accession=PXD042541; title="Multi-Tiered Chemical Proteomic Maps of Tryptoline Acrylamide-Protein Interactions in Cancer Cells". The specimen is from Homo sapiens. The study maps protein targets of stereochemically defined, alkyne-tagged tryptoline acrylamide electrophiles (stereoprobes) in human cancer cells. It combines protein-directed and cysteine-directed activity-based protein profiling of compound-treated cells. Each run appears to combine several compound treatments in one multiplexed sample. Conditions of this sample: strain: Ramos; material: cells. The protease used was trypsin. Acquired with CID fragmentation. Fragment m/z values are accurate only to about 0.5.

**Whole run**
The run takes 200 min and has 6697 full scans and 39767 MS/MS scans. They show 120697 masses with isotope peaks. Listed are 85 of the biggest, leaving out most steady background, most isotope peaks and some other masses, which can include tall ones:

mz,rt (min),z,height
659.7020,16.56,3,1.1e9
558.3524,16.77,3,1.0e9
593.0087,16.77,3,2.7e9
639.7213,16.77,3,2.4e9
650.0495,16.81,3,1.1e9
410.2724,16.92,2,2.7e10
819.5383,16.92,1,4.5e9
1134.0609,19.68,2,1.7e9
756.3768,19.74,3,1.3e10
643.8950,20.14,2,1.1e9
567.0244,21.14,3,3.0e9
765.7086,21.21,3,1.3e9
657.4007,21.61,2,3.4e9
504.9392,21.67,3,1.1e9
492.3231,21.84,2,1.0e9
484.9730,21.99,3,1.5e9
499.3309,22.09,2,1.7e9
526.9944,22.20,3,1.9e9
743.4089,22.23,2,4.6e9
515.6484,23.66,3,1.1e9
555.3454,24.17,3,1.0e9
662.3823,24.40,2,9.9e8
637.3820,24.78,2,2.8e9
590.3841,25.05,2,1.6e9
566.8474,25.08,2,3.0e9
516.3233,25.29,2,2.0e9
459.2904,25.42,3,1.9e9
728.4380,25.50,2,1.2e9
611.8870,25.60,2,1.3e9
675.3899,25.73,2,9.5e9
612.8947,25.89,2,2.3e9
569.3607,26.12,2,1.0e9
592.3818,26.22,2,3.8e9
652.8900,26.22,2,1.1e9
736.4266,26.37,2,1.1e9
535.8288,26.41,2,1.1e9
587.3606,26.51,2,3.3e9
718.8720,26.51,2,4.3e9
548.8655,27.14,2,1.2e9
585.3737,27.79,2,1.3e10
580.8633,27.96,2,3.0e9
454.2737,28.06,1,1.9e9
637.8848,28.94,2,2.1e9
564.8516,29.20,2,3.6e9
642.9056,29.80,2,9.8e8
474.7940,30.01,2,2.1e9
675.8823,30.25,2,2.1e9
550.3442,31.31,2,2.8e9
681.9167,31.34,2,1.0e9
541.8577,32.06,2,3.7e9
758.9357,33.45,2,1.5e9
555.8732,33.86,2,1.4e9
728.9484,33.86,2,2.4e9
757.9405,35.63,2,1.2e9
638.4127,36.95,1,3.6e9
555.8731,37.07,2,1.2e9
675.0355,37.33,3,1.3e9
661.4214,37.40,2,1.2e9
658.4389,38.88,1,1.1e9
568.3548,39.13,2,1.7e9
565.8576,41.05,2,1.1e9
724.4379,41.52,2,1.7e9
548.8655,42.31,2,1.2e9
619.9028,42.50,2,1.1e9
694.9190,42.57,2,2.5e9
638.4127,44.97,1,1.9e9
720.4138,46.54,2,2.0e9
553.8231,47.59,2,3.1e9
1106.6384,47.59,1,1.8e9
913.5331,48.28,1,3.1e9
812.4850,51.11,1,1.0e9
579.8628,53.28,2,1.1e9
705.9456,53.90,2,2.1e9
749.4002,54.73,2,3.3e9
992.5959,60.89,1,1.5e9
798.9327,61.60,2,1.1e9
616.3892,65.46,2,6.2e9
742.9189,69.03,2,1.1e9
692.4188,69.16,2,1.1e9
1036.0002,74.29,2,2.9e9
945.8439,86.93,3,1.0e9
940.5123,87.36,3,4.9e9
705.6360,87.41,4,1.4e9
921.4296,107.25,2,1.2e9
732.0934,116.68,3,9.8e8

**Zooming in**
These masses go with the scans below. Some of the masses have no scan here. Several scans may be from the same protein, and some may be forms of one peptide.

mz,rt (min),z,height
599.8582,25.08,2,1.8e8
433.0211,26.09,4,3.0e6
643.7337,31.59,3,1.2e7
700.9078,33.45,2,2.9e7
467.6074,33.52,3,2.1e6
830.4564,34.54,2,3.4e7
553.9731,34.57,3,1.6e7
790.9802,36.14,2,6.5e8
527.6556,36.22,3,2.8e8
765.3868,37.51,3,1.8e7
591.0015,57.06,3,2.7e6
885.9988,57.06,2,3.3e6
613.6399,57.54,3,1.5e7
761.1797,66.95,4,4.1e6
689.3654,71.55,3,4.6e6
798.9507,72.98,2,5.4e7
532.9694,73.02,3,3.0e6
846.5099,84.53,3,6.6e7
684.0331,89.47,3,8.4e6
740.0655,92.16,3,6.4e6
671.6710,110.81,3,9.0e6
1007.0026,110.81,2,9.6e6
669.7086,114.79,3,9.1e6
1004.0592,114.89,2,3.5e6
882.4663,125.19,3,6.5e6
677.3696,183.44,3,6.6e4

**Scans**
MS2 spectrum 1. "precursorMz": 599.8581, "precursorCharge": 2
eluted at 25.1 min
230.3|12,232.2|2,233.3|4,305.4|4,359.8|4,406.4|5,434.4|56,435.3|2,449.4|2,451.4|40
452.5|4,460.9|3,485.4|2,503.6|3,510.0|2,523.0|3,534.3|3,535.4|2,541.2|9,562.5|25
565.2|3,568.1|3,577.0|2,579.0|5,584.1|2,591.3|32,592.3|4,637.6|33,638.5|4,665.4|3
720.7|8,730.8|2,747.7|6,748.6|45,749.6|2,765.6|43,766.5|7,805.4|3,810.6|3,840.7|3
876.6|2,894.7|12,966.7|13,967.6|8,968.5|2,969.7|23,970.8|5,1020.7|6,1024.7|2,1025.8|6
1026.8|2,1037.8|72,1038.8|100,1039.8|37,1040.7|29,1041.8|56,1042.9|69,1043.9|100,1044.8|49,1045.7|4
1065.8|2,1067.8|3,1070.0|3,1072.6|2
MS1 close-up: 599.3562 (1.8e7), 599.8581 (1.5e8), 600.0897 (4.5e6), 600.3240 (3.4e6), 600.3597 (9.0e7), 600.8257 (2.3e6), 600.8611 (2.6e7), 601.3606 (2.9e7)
Assignments: no assignments
Sequences that fit: unassigned

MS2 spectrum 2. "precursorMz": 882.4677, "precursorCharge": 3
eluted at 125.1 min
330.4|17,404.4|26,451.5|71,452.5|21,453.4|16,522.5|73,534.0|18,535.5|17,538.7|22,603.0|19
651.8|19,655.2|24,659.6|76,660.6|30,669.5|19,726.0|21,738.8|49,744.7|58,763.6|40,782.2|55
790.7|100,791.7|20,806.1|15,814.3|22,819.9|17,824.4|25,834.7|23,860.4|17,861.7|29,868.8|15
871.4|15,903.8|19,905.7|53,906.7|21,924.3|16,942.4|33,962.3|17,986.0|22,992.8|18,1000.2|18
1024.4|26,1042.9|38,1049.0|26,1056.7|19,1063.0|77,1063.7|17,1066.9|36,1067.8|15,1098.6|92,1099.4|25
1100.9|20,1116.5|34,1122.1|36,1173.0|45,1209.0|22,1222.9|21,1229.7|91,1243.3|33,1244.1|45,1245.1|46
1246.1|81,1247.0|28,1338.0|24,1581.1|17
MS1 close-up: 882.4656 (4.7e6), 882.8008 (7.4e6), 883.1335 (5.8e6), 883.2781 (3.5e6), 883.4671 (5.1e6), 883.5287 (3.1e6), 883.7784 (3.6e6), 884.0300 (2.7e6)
Assignments:
* 330.4 = y3^2+
* 404.4 = b1
* 451.5 = y1
* 452.5 = y1 13C
* 522.5 = y2
* 534.0 = y6^2+
* 535.5 = b2
* 603.0 = b9-18^2+
* 655.2 = y8^2+
* 659.6 = y3
* 660.6 = y3 13C
* 669.5 = b10^2+
* 726.0 = b11^2+
* 763.6 = b4
* 790.7 = y4
* 791.7 = y4 13C
* 834.7 = b5
* 871.4 = y12^2+
* 903.8 = y5
* 905.7 = b6
* 942.4 = y14^2+
* 992.8 = b7
* 1066.9 = y6
* 1067.8 = y6 13C
* 1122.1 = y17^2+
* 1222.9 = b9
* 1338.0 = b10
Sequences that fit:
#1 (tmtpro)-VMIDAASTEDLEYLMHAK(tmtpro) (confidence 99%)

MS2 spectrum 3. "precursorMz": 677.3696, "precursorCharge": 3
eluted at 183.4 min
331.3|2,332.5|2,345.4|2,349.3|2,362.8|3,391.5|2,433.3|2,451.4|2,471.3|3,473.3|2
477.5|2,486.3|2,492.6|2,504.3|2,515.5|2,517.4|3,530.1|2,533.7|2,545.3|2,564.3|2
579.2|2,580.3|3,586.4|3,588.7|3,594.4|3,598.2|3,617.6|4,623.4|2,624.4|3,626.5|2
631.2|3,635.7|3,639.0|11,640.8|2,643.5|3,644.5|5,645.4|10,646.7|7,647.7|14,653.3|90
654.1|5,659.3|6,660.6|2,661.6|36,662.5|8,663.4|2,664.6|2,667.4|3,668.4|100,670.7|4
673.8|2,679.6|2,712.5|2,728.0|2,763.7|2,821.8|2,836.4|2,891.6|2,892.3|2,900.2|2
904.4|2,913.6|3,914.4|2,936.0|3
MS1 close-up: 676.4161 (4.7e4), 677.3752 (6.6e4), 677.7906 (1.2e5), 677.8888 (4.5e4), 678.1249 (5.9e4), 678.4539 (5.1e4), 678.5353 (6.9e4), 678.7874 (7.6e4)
Assignments: no assignments
Sequences that fit: unassigned

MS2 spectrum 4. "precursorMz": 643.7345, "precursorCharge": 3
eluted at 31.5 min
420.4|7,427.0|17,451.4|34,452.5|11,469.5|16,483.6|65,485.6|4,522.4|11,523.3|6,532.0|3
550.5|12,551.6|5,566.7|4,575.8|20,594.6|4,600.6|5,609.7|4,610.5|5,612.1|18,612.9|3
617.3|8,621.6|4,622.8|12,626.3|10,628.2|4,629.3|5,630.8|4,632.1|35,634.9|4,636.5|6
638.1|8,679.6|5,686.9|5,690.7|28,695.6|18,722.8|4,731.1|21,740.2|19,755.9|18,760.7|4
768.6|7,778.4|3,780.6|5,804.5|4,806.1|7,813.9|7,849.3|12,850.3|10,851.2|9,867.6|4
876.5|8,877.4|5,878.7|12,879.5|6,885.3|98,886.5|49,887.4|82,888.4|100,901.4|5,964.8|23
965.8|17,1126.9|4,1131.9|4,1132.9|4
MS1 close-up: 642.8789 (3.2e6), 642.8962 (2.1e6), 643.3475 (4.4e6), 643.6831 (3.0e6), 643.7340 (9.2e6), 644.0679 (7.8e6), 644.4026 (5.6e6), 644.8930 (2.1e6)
Assignments:
* 420.4 = b1
* 427.0 = b2^2+
* 451.4 = y1
* 452.5 = y1 13C
* 532.0 = b4^2+
* 550.5 = y2
* 551.6 = y2 13C
* 575.8 = b5^2+
* 626.3 = b6^2+
* 638.1 = p-18^3+
* 679.6 = y3
* 690.7 = b7^2+
* 731.1 = b8-18^2+
* 740.2 = b8^2+
* 755.9 = y8^2+
* 780.6 = y4
* 867.6 = y5
* 964.8 = y6
Sequences that fit:
#1 (tmtpro)-DK(tmtpro)LPSTEVK(tmtpro) (confidence 99%)

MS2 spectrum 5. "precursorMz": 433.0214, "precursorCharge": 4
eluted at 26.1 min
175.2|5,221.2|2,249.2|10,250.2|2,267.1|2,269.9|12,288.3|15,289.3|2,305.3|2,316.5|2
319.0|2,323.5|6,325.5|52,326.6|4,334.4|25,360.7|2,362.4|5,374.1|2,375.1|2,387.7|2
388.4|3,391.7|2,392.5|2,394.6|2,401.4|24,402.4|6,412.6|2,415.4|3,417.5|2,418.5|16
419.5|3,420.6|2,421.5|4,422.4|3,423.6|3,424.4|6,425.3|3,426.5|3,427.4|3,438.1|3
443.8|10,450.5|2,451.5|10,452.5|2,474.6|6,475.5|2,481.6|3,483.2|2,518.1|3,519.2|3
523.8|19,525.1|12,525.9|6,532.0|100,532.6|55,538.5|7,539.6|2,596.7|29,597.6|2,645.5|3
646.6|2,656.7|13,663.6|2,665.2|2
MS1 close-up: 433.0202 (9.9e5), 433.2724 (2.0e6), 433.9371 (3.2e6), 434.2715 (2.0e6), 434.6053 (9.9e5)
Assignments:
* 175.2 = y1
* 269.9 = y4^2+
* 288.3 = y2
* 325.5 = y5-18^2+
* 334.4 = y5^2+
* 401.4 = y3
* 402.4 = y3 13C
* 418.5 = b1
* 419.5 = b1 13C
* 443.8 = b6^3+
* 532.0 = b4^2+
* 538.5 = y4
* 539.6 = y4 13C
* 596.7 = b5^2+
* 656.7 = y8^2+
Sequences that fit:
#1 (tmtpro)-IPK(tmtpro)DEHILR (confidence 99%)

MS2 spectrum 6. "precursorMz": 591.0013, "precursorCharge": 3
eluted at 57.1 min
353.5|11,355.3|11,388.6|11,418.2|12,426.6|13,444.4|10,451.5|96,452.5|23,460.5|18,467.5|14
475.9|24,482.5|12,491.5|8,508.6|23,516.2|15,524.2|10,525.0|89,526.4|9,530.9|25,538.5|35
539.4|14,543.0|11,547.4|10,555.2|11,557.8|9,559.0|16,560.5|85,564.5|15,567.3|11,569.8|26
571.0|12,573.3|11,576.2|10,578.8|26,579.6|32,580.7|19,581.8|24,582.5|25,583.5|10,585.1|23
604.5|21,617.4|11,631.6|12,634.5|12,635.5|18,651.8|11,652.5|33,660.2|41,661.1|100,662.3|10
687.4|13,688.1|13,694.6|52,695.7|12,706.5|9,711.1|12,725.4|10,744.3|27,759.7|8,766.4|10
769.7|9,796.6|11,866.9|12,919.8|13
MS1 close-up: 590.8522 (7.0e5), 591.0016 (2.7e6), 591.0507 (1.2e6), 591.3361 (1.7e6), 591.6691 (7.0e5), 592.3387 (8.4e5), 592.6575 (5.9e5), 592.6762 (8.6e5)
Assignments:
* 451.5 = y1
* 452.5 = y1 13C
* 460.5 = b5^2+
* 525.0 = b6^2+
* 538.5 = y2
* 547.4 = b2
* 560.5 = b7^2+
* 652.5 = y3
* 661.1 = b9^2+
* 694.6 = b3
* 695.7 = b3 13C
* 919.8 = b5
Sequences that fit:
#1 (tmtpro)-LEFPQEANSK(tmtpro) (confidence 99%)

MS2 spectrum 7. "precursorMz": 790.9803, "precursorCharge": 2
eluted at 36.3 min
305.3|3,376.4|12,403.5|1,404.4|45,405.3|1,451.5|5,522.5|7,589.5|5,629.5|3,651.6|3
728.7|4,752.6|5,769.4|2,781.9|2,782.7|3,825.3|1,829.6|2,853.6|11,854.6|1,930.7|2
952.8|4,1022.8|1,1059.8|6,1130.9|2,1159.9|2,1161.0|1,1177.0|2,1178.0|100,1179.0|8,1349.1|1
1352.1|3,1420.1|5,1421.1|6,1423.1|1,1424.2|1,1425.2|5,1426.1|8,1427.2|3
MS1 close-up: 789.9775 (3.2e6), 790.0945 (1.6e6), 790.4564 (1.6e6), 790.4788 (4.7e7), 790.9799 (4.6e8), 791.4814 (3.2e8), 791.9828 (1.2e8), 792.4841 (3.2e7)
Assignments:
* 376.4 = a1
* 404.4 = b1
* 405.3 = b1 13C
* 451.5 = y1
* 522.5 = y2
* 589.5 = y8^2+
* 629.5 = b3
* 651.6 = y3
* 728.7 = b4
* 752.6 = y4
* 829.6 = b5
* 853.6 = y5
* 854.6 = y5 13C
* 930.7 = b6
* 952.8 = y6
* 1059.8 = b7
* 1130.9 = b8
* 1159.9 = y8-18
* 1161.0 = y8-18 13C
* 1178.0 = y8
* 1179.0 = y8 13C
Sequences that fit:
#1 (tmtpro)-VPQVTTEAK(tmtpro) (confidence 99%)

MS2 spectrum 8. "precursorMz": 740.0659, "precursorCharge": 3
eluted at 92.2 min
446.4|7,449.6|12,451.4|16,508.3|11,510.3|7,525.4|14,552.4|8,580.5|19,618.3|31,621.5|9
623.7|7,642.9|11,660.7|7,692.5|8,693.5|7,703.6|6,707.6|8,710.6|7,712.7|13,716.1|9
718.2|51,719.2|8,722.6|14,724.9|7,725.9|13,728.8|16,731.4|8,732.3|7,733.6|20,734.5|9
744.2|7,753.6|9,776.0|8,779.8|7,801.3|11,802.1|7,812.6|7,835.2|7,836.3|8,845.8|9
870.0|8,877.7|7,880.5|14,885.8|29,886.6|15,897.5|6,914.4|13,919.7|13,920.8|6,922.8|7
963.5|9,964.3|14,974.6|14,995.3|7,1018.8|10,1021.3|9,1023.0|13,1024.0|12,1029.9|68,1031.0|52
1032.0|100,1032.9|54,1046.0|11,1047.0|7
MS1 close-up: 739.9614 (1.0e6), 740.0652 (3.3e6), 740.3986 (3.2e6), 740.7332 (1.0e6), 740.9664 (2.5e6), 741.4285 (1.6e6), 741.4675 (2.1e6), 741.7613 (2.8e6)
Assignments:
* 449.6 = y8^2+
* 508.3 = y4-17
* 525.4 = y4
* 618.3 = b3
* 621.5 = y5-17
* 733.6 = b4
* 734.5 = b4 13C
* 801.3 = y14^2+
* 897.5 = y8
* 919.7 = b5
* 920.8 = b5 13C
* 1018.8 = b6
Sequences that fit:
#1 (tmtpro)-ALEDWVSSETSALPRPR (confidence 90%)

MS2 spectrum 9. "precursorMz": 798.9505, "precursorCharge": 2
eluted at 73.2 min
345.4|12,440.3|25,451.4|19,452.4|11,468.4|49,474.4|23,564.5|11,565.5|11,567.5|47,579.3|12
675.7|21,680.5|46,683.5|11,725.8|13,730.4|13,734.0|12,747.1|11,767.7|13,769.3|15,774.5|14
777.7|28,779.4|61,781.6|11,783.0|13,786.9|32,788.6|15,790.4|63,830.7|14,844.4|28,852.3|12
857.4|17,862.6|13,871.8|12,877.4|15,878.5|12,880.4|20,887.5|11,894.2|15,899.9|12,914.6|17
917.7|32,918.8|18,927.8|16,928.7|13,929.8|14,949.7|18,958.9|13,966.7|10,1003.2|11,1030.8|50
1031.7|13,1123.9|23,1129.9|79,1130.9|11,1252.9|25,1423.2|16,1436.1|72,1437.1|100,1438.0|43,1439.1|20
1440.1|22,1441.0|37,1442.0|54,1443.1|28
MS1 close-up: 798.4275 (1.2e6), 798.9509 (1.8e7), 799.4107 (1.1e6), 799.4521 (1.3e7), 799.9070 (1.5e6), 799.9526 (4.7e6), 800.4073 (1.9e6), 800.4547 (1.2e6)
Assignments:
* 345.4 = y3
* 440.3 = a1
* 468.4 = b1
* 474.4 = y4
* 565.5 = y10^2+
* 567.5 = b2
* 680.5 = b3
* 767.7 = b4
* 790.4 = p-18^2+
* 830.7 = y7
* 862.6 = b5-18
* 917.7 = y8
* 918.8 = y8 13C
* 1030.8 = y9
* 1031.7 = y9 13C
* 1123.9 = b7
* 1129.9 = y10
* 1130.9 = y10 13C
* 1252.9 = b8
Sequences that fit:
#1 (tmtpro)-YVLSINEEGLR (confidence 99%)

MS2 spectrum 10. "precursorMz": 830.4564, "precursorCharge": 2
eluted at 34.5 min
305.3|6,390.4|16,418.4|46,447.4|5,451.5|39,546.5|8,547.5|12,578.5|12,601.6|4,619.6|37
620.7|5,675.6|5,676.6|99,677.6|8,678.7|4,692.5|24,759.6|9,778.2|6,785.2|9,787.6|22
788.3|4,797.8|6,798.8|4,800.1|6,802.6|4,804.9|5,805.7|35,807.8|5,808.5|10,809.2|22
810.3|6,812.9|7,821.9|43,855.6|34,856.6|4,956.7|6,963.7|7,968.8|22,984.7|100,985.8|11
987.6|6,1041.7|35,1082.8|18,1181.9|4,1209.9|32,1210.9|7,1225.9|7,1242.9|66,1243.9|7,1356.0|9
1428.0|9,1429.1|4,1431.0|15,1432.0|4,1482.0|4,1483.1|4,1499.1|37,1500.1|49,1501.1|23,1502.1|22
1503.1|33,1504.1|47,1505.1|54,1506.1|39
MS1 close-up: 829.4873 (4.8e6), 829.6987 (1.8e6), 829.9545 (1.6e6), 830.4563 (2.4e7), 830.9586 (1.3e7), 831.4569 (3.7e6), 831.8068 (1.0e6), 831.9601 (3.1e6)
Assignments:
* 390.4 = a1
* 418.4 = b1
* 451.5 = y1
* 578.5 = b2
* 601.6 = y3-18
* 619.6 = y3
* 620.7 = y3 13C
* 675.6 = b3-17
* 676.6 = y4
* 677.6 = y4 13C
* 692.5 = b3
* 787.6 = y5-18
* 805.7 = y5
* 821.9 = p-18^2+
* 855.6 = b4
* 856.6 = b4 13C
* 956.7 = a5
* 968.8 = y6
* 984.7 = b5
* 985.8 = b5 13C
* 1041.7 = b6
* 1082.8 = y7
* 1181.9 = a8
* 1209.9 = b8
* 1210.9 = b8 13C
* 1225.9 = y8-17
* 1242.9 = y8
* 1243.9 = y8 13C
Sequences that fit:
#1 (tmtpro)-IC(cam)NYEGPAK(tmtpro) (confidence 99%)

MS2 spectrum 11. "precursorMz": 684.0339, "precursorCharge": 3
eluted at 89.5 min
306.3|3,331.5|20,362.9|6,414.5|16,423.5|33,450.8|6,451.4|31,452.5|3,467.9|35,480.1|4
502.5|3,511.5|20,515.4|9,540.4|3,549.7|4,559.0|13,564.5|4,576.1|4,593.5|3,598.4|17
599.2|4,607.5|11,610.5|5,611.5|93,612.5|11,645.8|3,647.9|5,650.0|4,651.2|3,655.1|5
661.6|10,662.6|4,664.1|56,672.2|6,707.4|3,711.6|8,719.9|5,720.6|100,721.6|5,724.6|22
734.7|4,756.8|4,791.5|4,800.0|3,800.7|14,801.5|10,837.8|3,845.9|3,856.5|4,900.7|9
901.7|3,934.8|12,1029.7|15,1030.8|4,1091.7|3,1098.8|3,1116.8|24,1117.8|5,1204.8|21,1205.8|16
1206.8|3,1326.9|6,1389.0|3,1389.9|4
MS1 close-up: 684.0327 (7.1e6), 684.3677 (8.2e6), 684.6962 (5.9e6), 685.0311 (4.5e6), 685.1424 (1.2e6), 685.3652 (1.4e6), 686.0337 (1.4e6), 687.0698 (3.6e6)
Assignments:
* 362.9 = y3^2+
* 451.4 = y1
* 452.5 = y1 13C
* 467.9 = y5^2+
* 502.5 = y6-18^2+
* 511.5 = y6^2+
* 515.4 = b6^2+
* 559.0 = b7^2+
* 576.1 = y7^2+
* 598.4 = b8-18^2+
* 607.5 = b8^2+
* 611.5 = y2
* 612.5 = y2 13C
* 655.1 = b9-18^2+
* 664.1 = b9^2+
* 711.6 = b10-18^2+
* 720.6 = b10^2+
* 724.6 = y3
* 734.7 = y10^2+
* 800.7 = b11^2+
* 837.8 = y4
* 900.7 = b5
* 901.7 = b5 13C
* 934.8 = y5
* 1029.7 = b6
* 1030.8 = b6 13C
* 1098.8 = b7-18
* 1116.8 = b7
* 1117.8 = b7 13C
* 1326.9 = b9
Sequences that fit:
#1 (tmtpro)-DYSMVESPLIC(cam)K(tmtpro) (confidence 99%)

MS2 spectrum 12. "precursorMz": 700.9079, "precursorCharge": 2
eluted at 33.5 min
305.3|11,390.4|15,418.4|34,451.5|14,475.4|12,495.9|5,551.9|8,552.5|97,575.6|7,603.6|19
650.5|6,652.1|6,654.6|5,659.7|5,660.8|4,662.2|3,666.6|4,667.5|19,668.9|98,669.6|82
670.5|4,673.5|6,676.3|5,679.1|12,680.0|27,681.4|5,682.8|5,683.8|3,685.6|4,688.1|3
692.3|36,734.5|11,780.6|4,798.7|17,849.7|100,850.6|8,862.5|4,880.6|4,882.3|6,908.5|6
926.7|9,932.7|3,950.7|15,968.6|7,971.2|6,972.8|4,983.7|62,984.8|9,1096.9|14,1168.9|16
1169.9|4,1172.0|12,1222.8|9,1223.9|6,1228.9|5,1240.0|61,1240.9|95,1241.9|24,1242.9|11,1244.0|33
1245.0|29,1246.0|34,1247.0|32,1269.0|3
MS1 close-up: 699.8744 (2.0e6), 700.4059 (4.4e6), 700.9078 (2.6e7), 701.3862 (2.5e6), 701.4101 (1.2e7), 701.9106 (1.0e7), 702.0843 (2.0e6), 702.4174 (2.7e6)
Assignments:
* 390.4 = a1
* 418.4 = b1
* 451.5 = y1
* 475.4 = b2
* 552.5 = y2
* 575.6 = a3
* 603.6 = b3
* 650.5 = y3-17
* 667.5 = y3
* 692.3 = p-18^2+
* 734.5 = b4
* 780.6 = y4-18
* 798.7 = y4
* 849.7 = b5
* 850.6 = b5 13C
* 926.7 = y5
* 932.7 = b6-18
* 950.7 = b6
* 983.7 = y6
* 984.8 = y6 13C
Sequences that fit:
#1 (tmtpro)-LGQMDTK(tmtpro) (confidence 99%)

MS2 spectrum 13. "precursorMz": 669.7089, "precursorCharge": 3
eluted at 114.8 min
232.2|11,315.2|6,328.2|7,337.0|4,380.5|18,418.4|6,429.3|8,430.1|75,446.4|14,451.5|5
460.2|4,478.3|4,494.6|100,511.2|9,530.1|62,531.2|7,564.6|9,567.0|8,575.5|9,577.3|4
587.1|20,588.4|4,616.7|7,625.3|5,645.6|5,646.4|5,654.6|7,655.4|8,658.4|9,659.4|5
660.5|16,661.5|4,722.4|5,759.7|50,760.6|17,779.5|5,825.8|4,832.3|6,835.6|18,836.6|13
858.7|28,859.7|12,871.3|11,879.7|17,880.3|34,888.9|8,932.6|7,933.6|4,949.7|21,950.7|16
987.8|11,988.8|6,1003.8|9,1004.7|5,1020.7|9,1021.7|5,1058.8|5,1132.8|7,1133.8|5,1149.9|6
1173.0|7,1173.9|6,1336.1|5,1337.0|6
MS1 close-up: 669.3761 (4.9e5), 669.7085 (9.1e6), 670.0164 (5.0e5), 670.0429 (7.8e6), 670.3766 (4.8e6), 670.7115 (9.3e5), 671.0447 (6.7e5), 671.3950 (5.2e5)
Assignments:
* 232.2 = y2
* 337.0 = y6^2+
* 380.5 = b4^2+
* 430.1 = b5^2+
* 446.4 = y4
* 494.6 = b6^2+
* 511.2 = y9^2+
* 530.1 = b7^2+
* 575.5 = y5 or y10^2+
* 587.1 = b8^2+
* 654.6 = y6-18
* 660.5 = b3
* 661.5 = b3 13C
* 759.7 = b4
* 760.6 = b4 13C
* 832.3 = b12^2+
* 835.6 = y7
* 858.7 = b5
* 859.7 = b5 13C
* 879.7 = b13-18^2+
* 888.9 = b13^2+
* 932.6 = y8-17
* 933.6 = y8-17 13C
* 949.7 = y8
* 950.7 = y8 13C
* 987.8 = b6
* 988.8 = b6 13C
* 1020.7 = y9
* 1021.7 = y9 13C
* 1058.8 = b7
* 1173.0 = b8
* 1173.9 = b8 13C
Sequences that fit:
#1 (tmtpro)-IIEVVEANYPETLGR (confidence 99%)

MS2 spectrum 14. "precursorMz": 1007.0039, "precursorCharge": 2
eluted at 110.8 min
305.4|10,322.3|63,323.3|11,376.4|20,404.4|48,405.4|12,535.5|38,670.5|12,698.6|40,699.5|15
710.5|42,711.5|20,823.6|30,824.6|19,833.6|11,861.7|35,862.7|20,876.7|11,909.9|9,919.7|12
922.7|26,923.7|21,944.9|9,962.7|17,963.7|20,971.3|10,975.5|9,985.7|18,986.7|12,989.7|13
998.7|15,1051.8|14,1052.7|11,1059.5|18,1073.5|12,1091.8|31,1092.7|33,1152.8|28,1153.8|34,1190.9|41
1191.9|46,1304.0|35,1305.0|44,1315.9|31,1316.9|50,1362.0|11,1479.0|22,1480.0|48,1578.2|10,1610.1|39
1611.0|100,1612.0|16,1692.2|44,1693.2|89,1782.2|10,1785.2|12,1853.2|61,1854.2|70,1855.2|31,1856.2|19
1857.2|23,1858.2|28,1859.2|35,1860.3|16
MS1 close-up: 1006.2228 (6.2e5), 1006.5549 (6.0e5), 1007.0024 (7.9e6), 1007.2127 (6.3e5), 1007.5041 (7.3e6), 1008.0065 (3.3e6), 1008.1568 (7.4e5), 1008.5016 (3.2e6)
Assignments:
* 305.4 = y2-17
* 322.3 = y2
* 376.4 = a1
* 404.4 = b1
* 405.4 = b1 13C
* 535.5 = b2
* 670.5 = a3
* 698.6 = b3
* 699.5 = b3 13C
* 710.5 = y6
* 711.5 = y6 13C
* 823.6 = y7
* 824.6 = y7 13C
* 833.6 = a4
* 861.7 = b4
* 862.7 = b4 13C
* 922.7 = y8
* 944.9 = b5-18
* 962.7 = b5
* 1051.8 = y9
* 1052.7 = y9 13C
* 1091.8 = b6
* 1152.8 = y10
* 1190.9 = b7
* 1304.0 = b8
* 1315.9 = y11
* 1479.0 = y12
* 1610.1 = y13
* 1692.2 = b12
Sequences that fit:
#1 (tmtpro)-VMYYTEVIGSEDFR (confidence 99%)

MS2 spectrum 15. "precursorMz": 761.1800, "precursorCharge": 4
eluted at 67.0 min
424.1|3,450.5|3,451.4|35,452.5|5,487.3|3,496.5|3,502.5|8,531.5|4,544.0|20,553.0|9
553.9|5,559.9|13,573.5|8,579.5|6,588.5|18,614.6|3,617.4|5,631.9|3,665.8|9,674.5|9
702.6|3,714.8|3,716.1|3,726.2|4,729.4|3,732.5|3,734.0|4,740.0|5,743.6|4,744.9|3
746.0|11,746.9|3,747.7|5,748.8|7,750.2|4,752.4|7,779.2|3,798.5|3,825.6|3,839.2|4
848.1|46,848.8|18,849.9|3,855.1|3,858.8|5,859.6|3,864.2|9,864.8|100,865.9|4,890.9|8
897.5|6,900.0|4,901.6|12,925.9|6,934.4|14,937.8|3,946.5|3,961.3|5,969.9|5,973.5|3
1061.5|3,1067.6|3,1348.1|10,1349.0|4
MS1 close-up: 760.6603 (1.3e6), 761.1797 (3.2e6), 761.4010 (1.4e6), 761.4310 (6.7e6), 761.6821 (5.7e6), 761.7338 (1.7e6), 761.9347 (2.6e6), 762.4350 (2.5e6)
Assignments:
* 451.4 = y1
* 452.5 = y1 13C
* 553.0 = b9^2+
* 588.5 = y11-18^3+ or b10^2+
* 674.5 = b4-17 or y10^2+
* 748.8 = b5
* 848.1 = b12^2+
* 890.9 = y11^2+
* 934.4 = y12^2+
* 937.8 = y6
* 946.5 = b14^2+
* 969.9 = y13^2+
* 1348.1 = y10
* 1349.0 = y10 13C
Sequences that fit:
#1 (tmtpro)-SPSN(deam)GVGSLASK(tmtpro)PVDVASDNVK(tmtpro) (confidence 75%)

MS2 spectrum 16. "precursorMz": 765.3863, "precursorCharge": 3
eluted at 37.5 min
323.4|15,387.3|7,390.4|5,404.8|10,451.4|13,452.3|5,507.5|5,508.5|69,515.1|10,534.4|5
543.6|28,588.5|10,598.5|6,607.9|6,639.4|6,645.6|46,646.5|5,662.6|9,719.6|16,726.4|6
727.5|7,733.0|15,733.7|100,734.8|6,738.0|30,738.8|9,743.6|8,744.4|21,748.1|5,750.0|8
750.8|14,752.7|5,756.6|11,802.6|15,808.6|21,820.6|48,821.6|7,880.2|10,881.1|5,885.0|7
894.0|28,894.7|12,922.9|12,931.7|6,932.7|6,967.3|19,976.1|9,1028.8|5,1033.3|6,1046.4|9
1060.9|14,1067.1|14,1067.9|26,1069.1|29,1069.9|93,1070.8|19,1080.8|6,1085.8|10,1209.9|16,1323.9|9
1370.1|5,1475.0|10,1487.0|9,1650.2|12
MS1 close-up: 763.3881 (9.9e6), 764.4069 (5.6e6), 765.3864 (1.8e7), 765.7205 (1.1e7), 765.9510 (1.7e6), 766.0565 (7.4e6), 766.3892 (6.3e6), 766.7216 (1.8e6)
Assignments:
* 323.4 = y3^2+
* 404.8 = y4^2+
* 451.4 = y1
* 452.3 = y1 13C
* 508.5 = y2
* 515.1 = y6^2+
* 534.4 = y7-18^2+
* 543.6 = y7^2+
* 588.5 = b3
* 607.9 = y8^2+
* 645.6 = y3
* 646.5 = y3 13C
* 662.6 = b10^2+
* 719.6 = b4
* 738.0 = y10^2+
* 802.6 = b5-18
* 808.6 = y4
* 820.6 = b5
* 821.6 = b5 13C
* 885.0 = b13-18^2+
* 894.0 = b13^2+
* 922.9 = b14^2+
* 967.3 = y14^2+
* 1028.8 = y6
* 1080.8 = b7
* 1085.8 = y7
* 1209.9 = b8
* 1323.9 = b10
* 1475.0 = y10
* 1487.0 = b11
Sequences that fit:
#1 (tmtpro)-GPEMTPYEGGYYHGK(tmtpro) (confidence 99%)

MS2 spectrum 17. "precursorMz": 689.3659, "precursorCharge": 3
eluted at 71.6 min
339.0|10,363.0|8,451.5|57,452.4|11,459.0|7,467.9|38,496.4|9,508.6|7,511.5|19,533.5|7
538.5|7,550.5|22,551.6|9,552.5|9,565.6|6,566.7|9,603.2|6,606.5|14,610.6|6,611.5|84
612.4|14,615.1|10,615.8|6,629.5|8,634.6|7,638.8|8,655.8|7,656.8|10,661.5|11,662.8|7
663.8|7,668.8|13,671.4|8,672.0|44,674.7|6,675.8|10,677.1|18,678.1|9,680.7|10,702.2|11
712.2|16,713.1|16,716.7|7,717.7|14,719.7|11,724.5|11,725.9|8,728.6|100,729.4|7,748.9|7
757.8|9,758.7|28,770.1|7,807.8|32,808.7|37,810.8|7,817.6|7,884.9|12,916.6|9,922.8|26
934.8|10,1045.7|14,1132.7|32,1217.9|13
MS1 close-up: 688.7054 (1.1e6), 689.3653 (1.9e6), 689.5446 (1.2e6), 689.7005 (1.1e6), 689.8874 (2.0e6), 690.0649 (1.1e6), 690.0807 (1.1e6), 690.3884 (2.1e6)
Against scan 11, the neutral mass is about 16.00 Da heavier. The peaks in common include scan 11's y1, y2, y3, y3^2+, y5, y5^2+ and y6^2+. Moved by the same mass, divided by the ion's charge: that scan's b6 to 1045.7, b7 to 1132.7, b9^2+ to 672.0, b10^2+ to 728.6, b11^2+ to 808.7.
Assignments:
* 363.0 = y3^2+
* 451.5 = y1
* 452.4 = y1 13C
* 467.9 = y5^2+
* 511.5 = y6^2+
* 606.5 = b8-18^2+
* 611.5 = y2
* 612.4 = y2 13C
* 672.0 = b9^2+
* 719.7 = b10-18^2+
* 724.5 = y3
* 728.6 = b10^2+
* 808.7 = b11^2+
* 817.6 = b4
* 916.6 = b5 or y5-18
* 934.8 = y5
* 1045.7 = b6
* 1132.7 = b7
Sequences that fit:
#1 (tmtpro)-DYSM(ox)VESPLIC(cam)K(tmtpro) (confidence 99%)

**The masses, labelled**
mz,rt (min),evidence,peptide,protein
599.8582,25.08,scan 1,not assigned,-
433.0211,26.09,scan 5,(tmtpro)-IPK(tmtpro)DEHILR,SEC14L1 (or a close relative)
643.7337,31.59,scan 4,(tmtpro)-DK(tmtpro)LPSTEVK(tmtpro),a variant or close relative of NFKB2
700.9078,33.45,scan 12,(tmtpro)-LGQMDTK(tmtpro),SEC14L1 (or a close relative)
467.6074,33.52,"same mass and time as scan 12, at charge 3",(tmtpro)-LGQMDTK(tmtpro),SEC14L1 (or a close relative)
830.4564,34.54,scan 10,(tmtpro)-IC(cam)NYEGPAK(tmtpro),NFKB2
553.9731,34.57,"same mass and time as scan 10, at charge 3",(tmtpro)-IC(cam)NYEGPAK(tmtpro),NFKB2
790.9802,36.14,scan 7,(tmtpro)-VPQVTTEAK(tmtpro),CEND1
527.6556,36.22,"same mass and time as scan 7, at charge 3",(tmtpro)-VPQVTTEAK(tmtpro),CEND1
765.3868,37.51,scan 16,(tmtpro)-GPEMTPYEGGYYHGK(tmtpro),UBE2J2
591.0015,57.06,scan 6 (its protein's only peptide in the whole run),(tmtpro)-LEFPQEANSK(tmtpro),RAB33A (rests on one peptide)
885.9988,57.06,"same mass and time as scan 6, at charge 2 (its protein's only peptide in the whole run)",(tmtpro)-LEFPQEANSK(tmtpro),RAB33A (rests on one peptide)
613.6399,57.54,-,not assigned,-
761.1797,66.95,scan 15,(tmtpro)-SPSN(deam)GVGSLASK(tmtpro)PVDVASDNVK(tmtpro) (uncertain),"TMEM38B, if the peptide is right"
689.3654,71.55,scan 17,(tmtpro)-DYSM(ox)VESPLIC(cam)K(tmtpro),SEC14L1
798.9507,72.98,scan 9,(tmtpro)-YVLSINEEGLR,SEC14L1
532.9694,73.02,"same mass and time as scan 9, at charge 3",(tmtpro)-YVLSINEEGLR,SEC14L1
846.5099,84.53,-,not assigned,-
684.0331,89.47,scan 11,(tmtpro)-DYSMVESPLIC(cam)K(tmtpro),SEC14L1
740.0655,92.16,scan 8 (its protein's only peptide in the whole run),(tmtpro)-ALEDWVSSETSALPRPR,DCAF8 (rests on one peptide)
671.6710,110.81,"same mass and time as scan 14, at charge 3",(tmtpro)-VMYYTEVIGSEDFR,SEC14L1
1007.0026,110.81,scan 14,(tmtpro)-VMYYTEVIGSEDFR,SEC14L1
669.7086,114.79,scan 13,(tmtpro)-IIEVVEANYPETLGR,SEC14L1
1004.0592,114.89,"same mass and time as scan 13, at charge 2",(tmtpro)-IIEVVEANYPETLGR,SEC14L1
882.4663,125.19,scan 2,(tmtpro)-VMIDAASTEDLEYLMHAK(tmtpro),HELZ
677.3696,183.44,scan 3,not assigned,-

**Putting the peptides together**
- Scans 4 and 10: 2 peptides of Nuclear factor NF-kappa-B p100 subunit (NFKB2, Q00653) or of its close relatives.
- Scans 5, 9, 11, 12, 13, 14 and 17: 6 peptides of SEC14-like protein 1 (SEC14L1, Q92503). These scans cover residues 274-282, 346-352, 366-376, 417-431, 604-615 and 668-681 of its 715 residues. 2 of the peptides could also come from a close relative.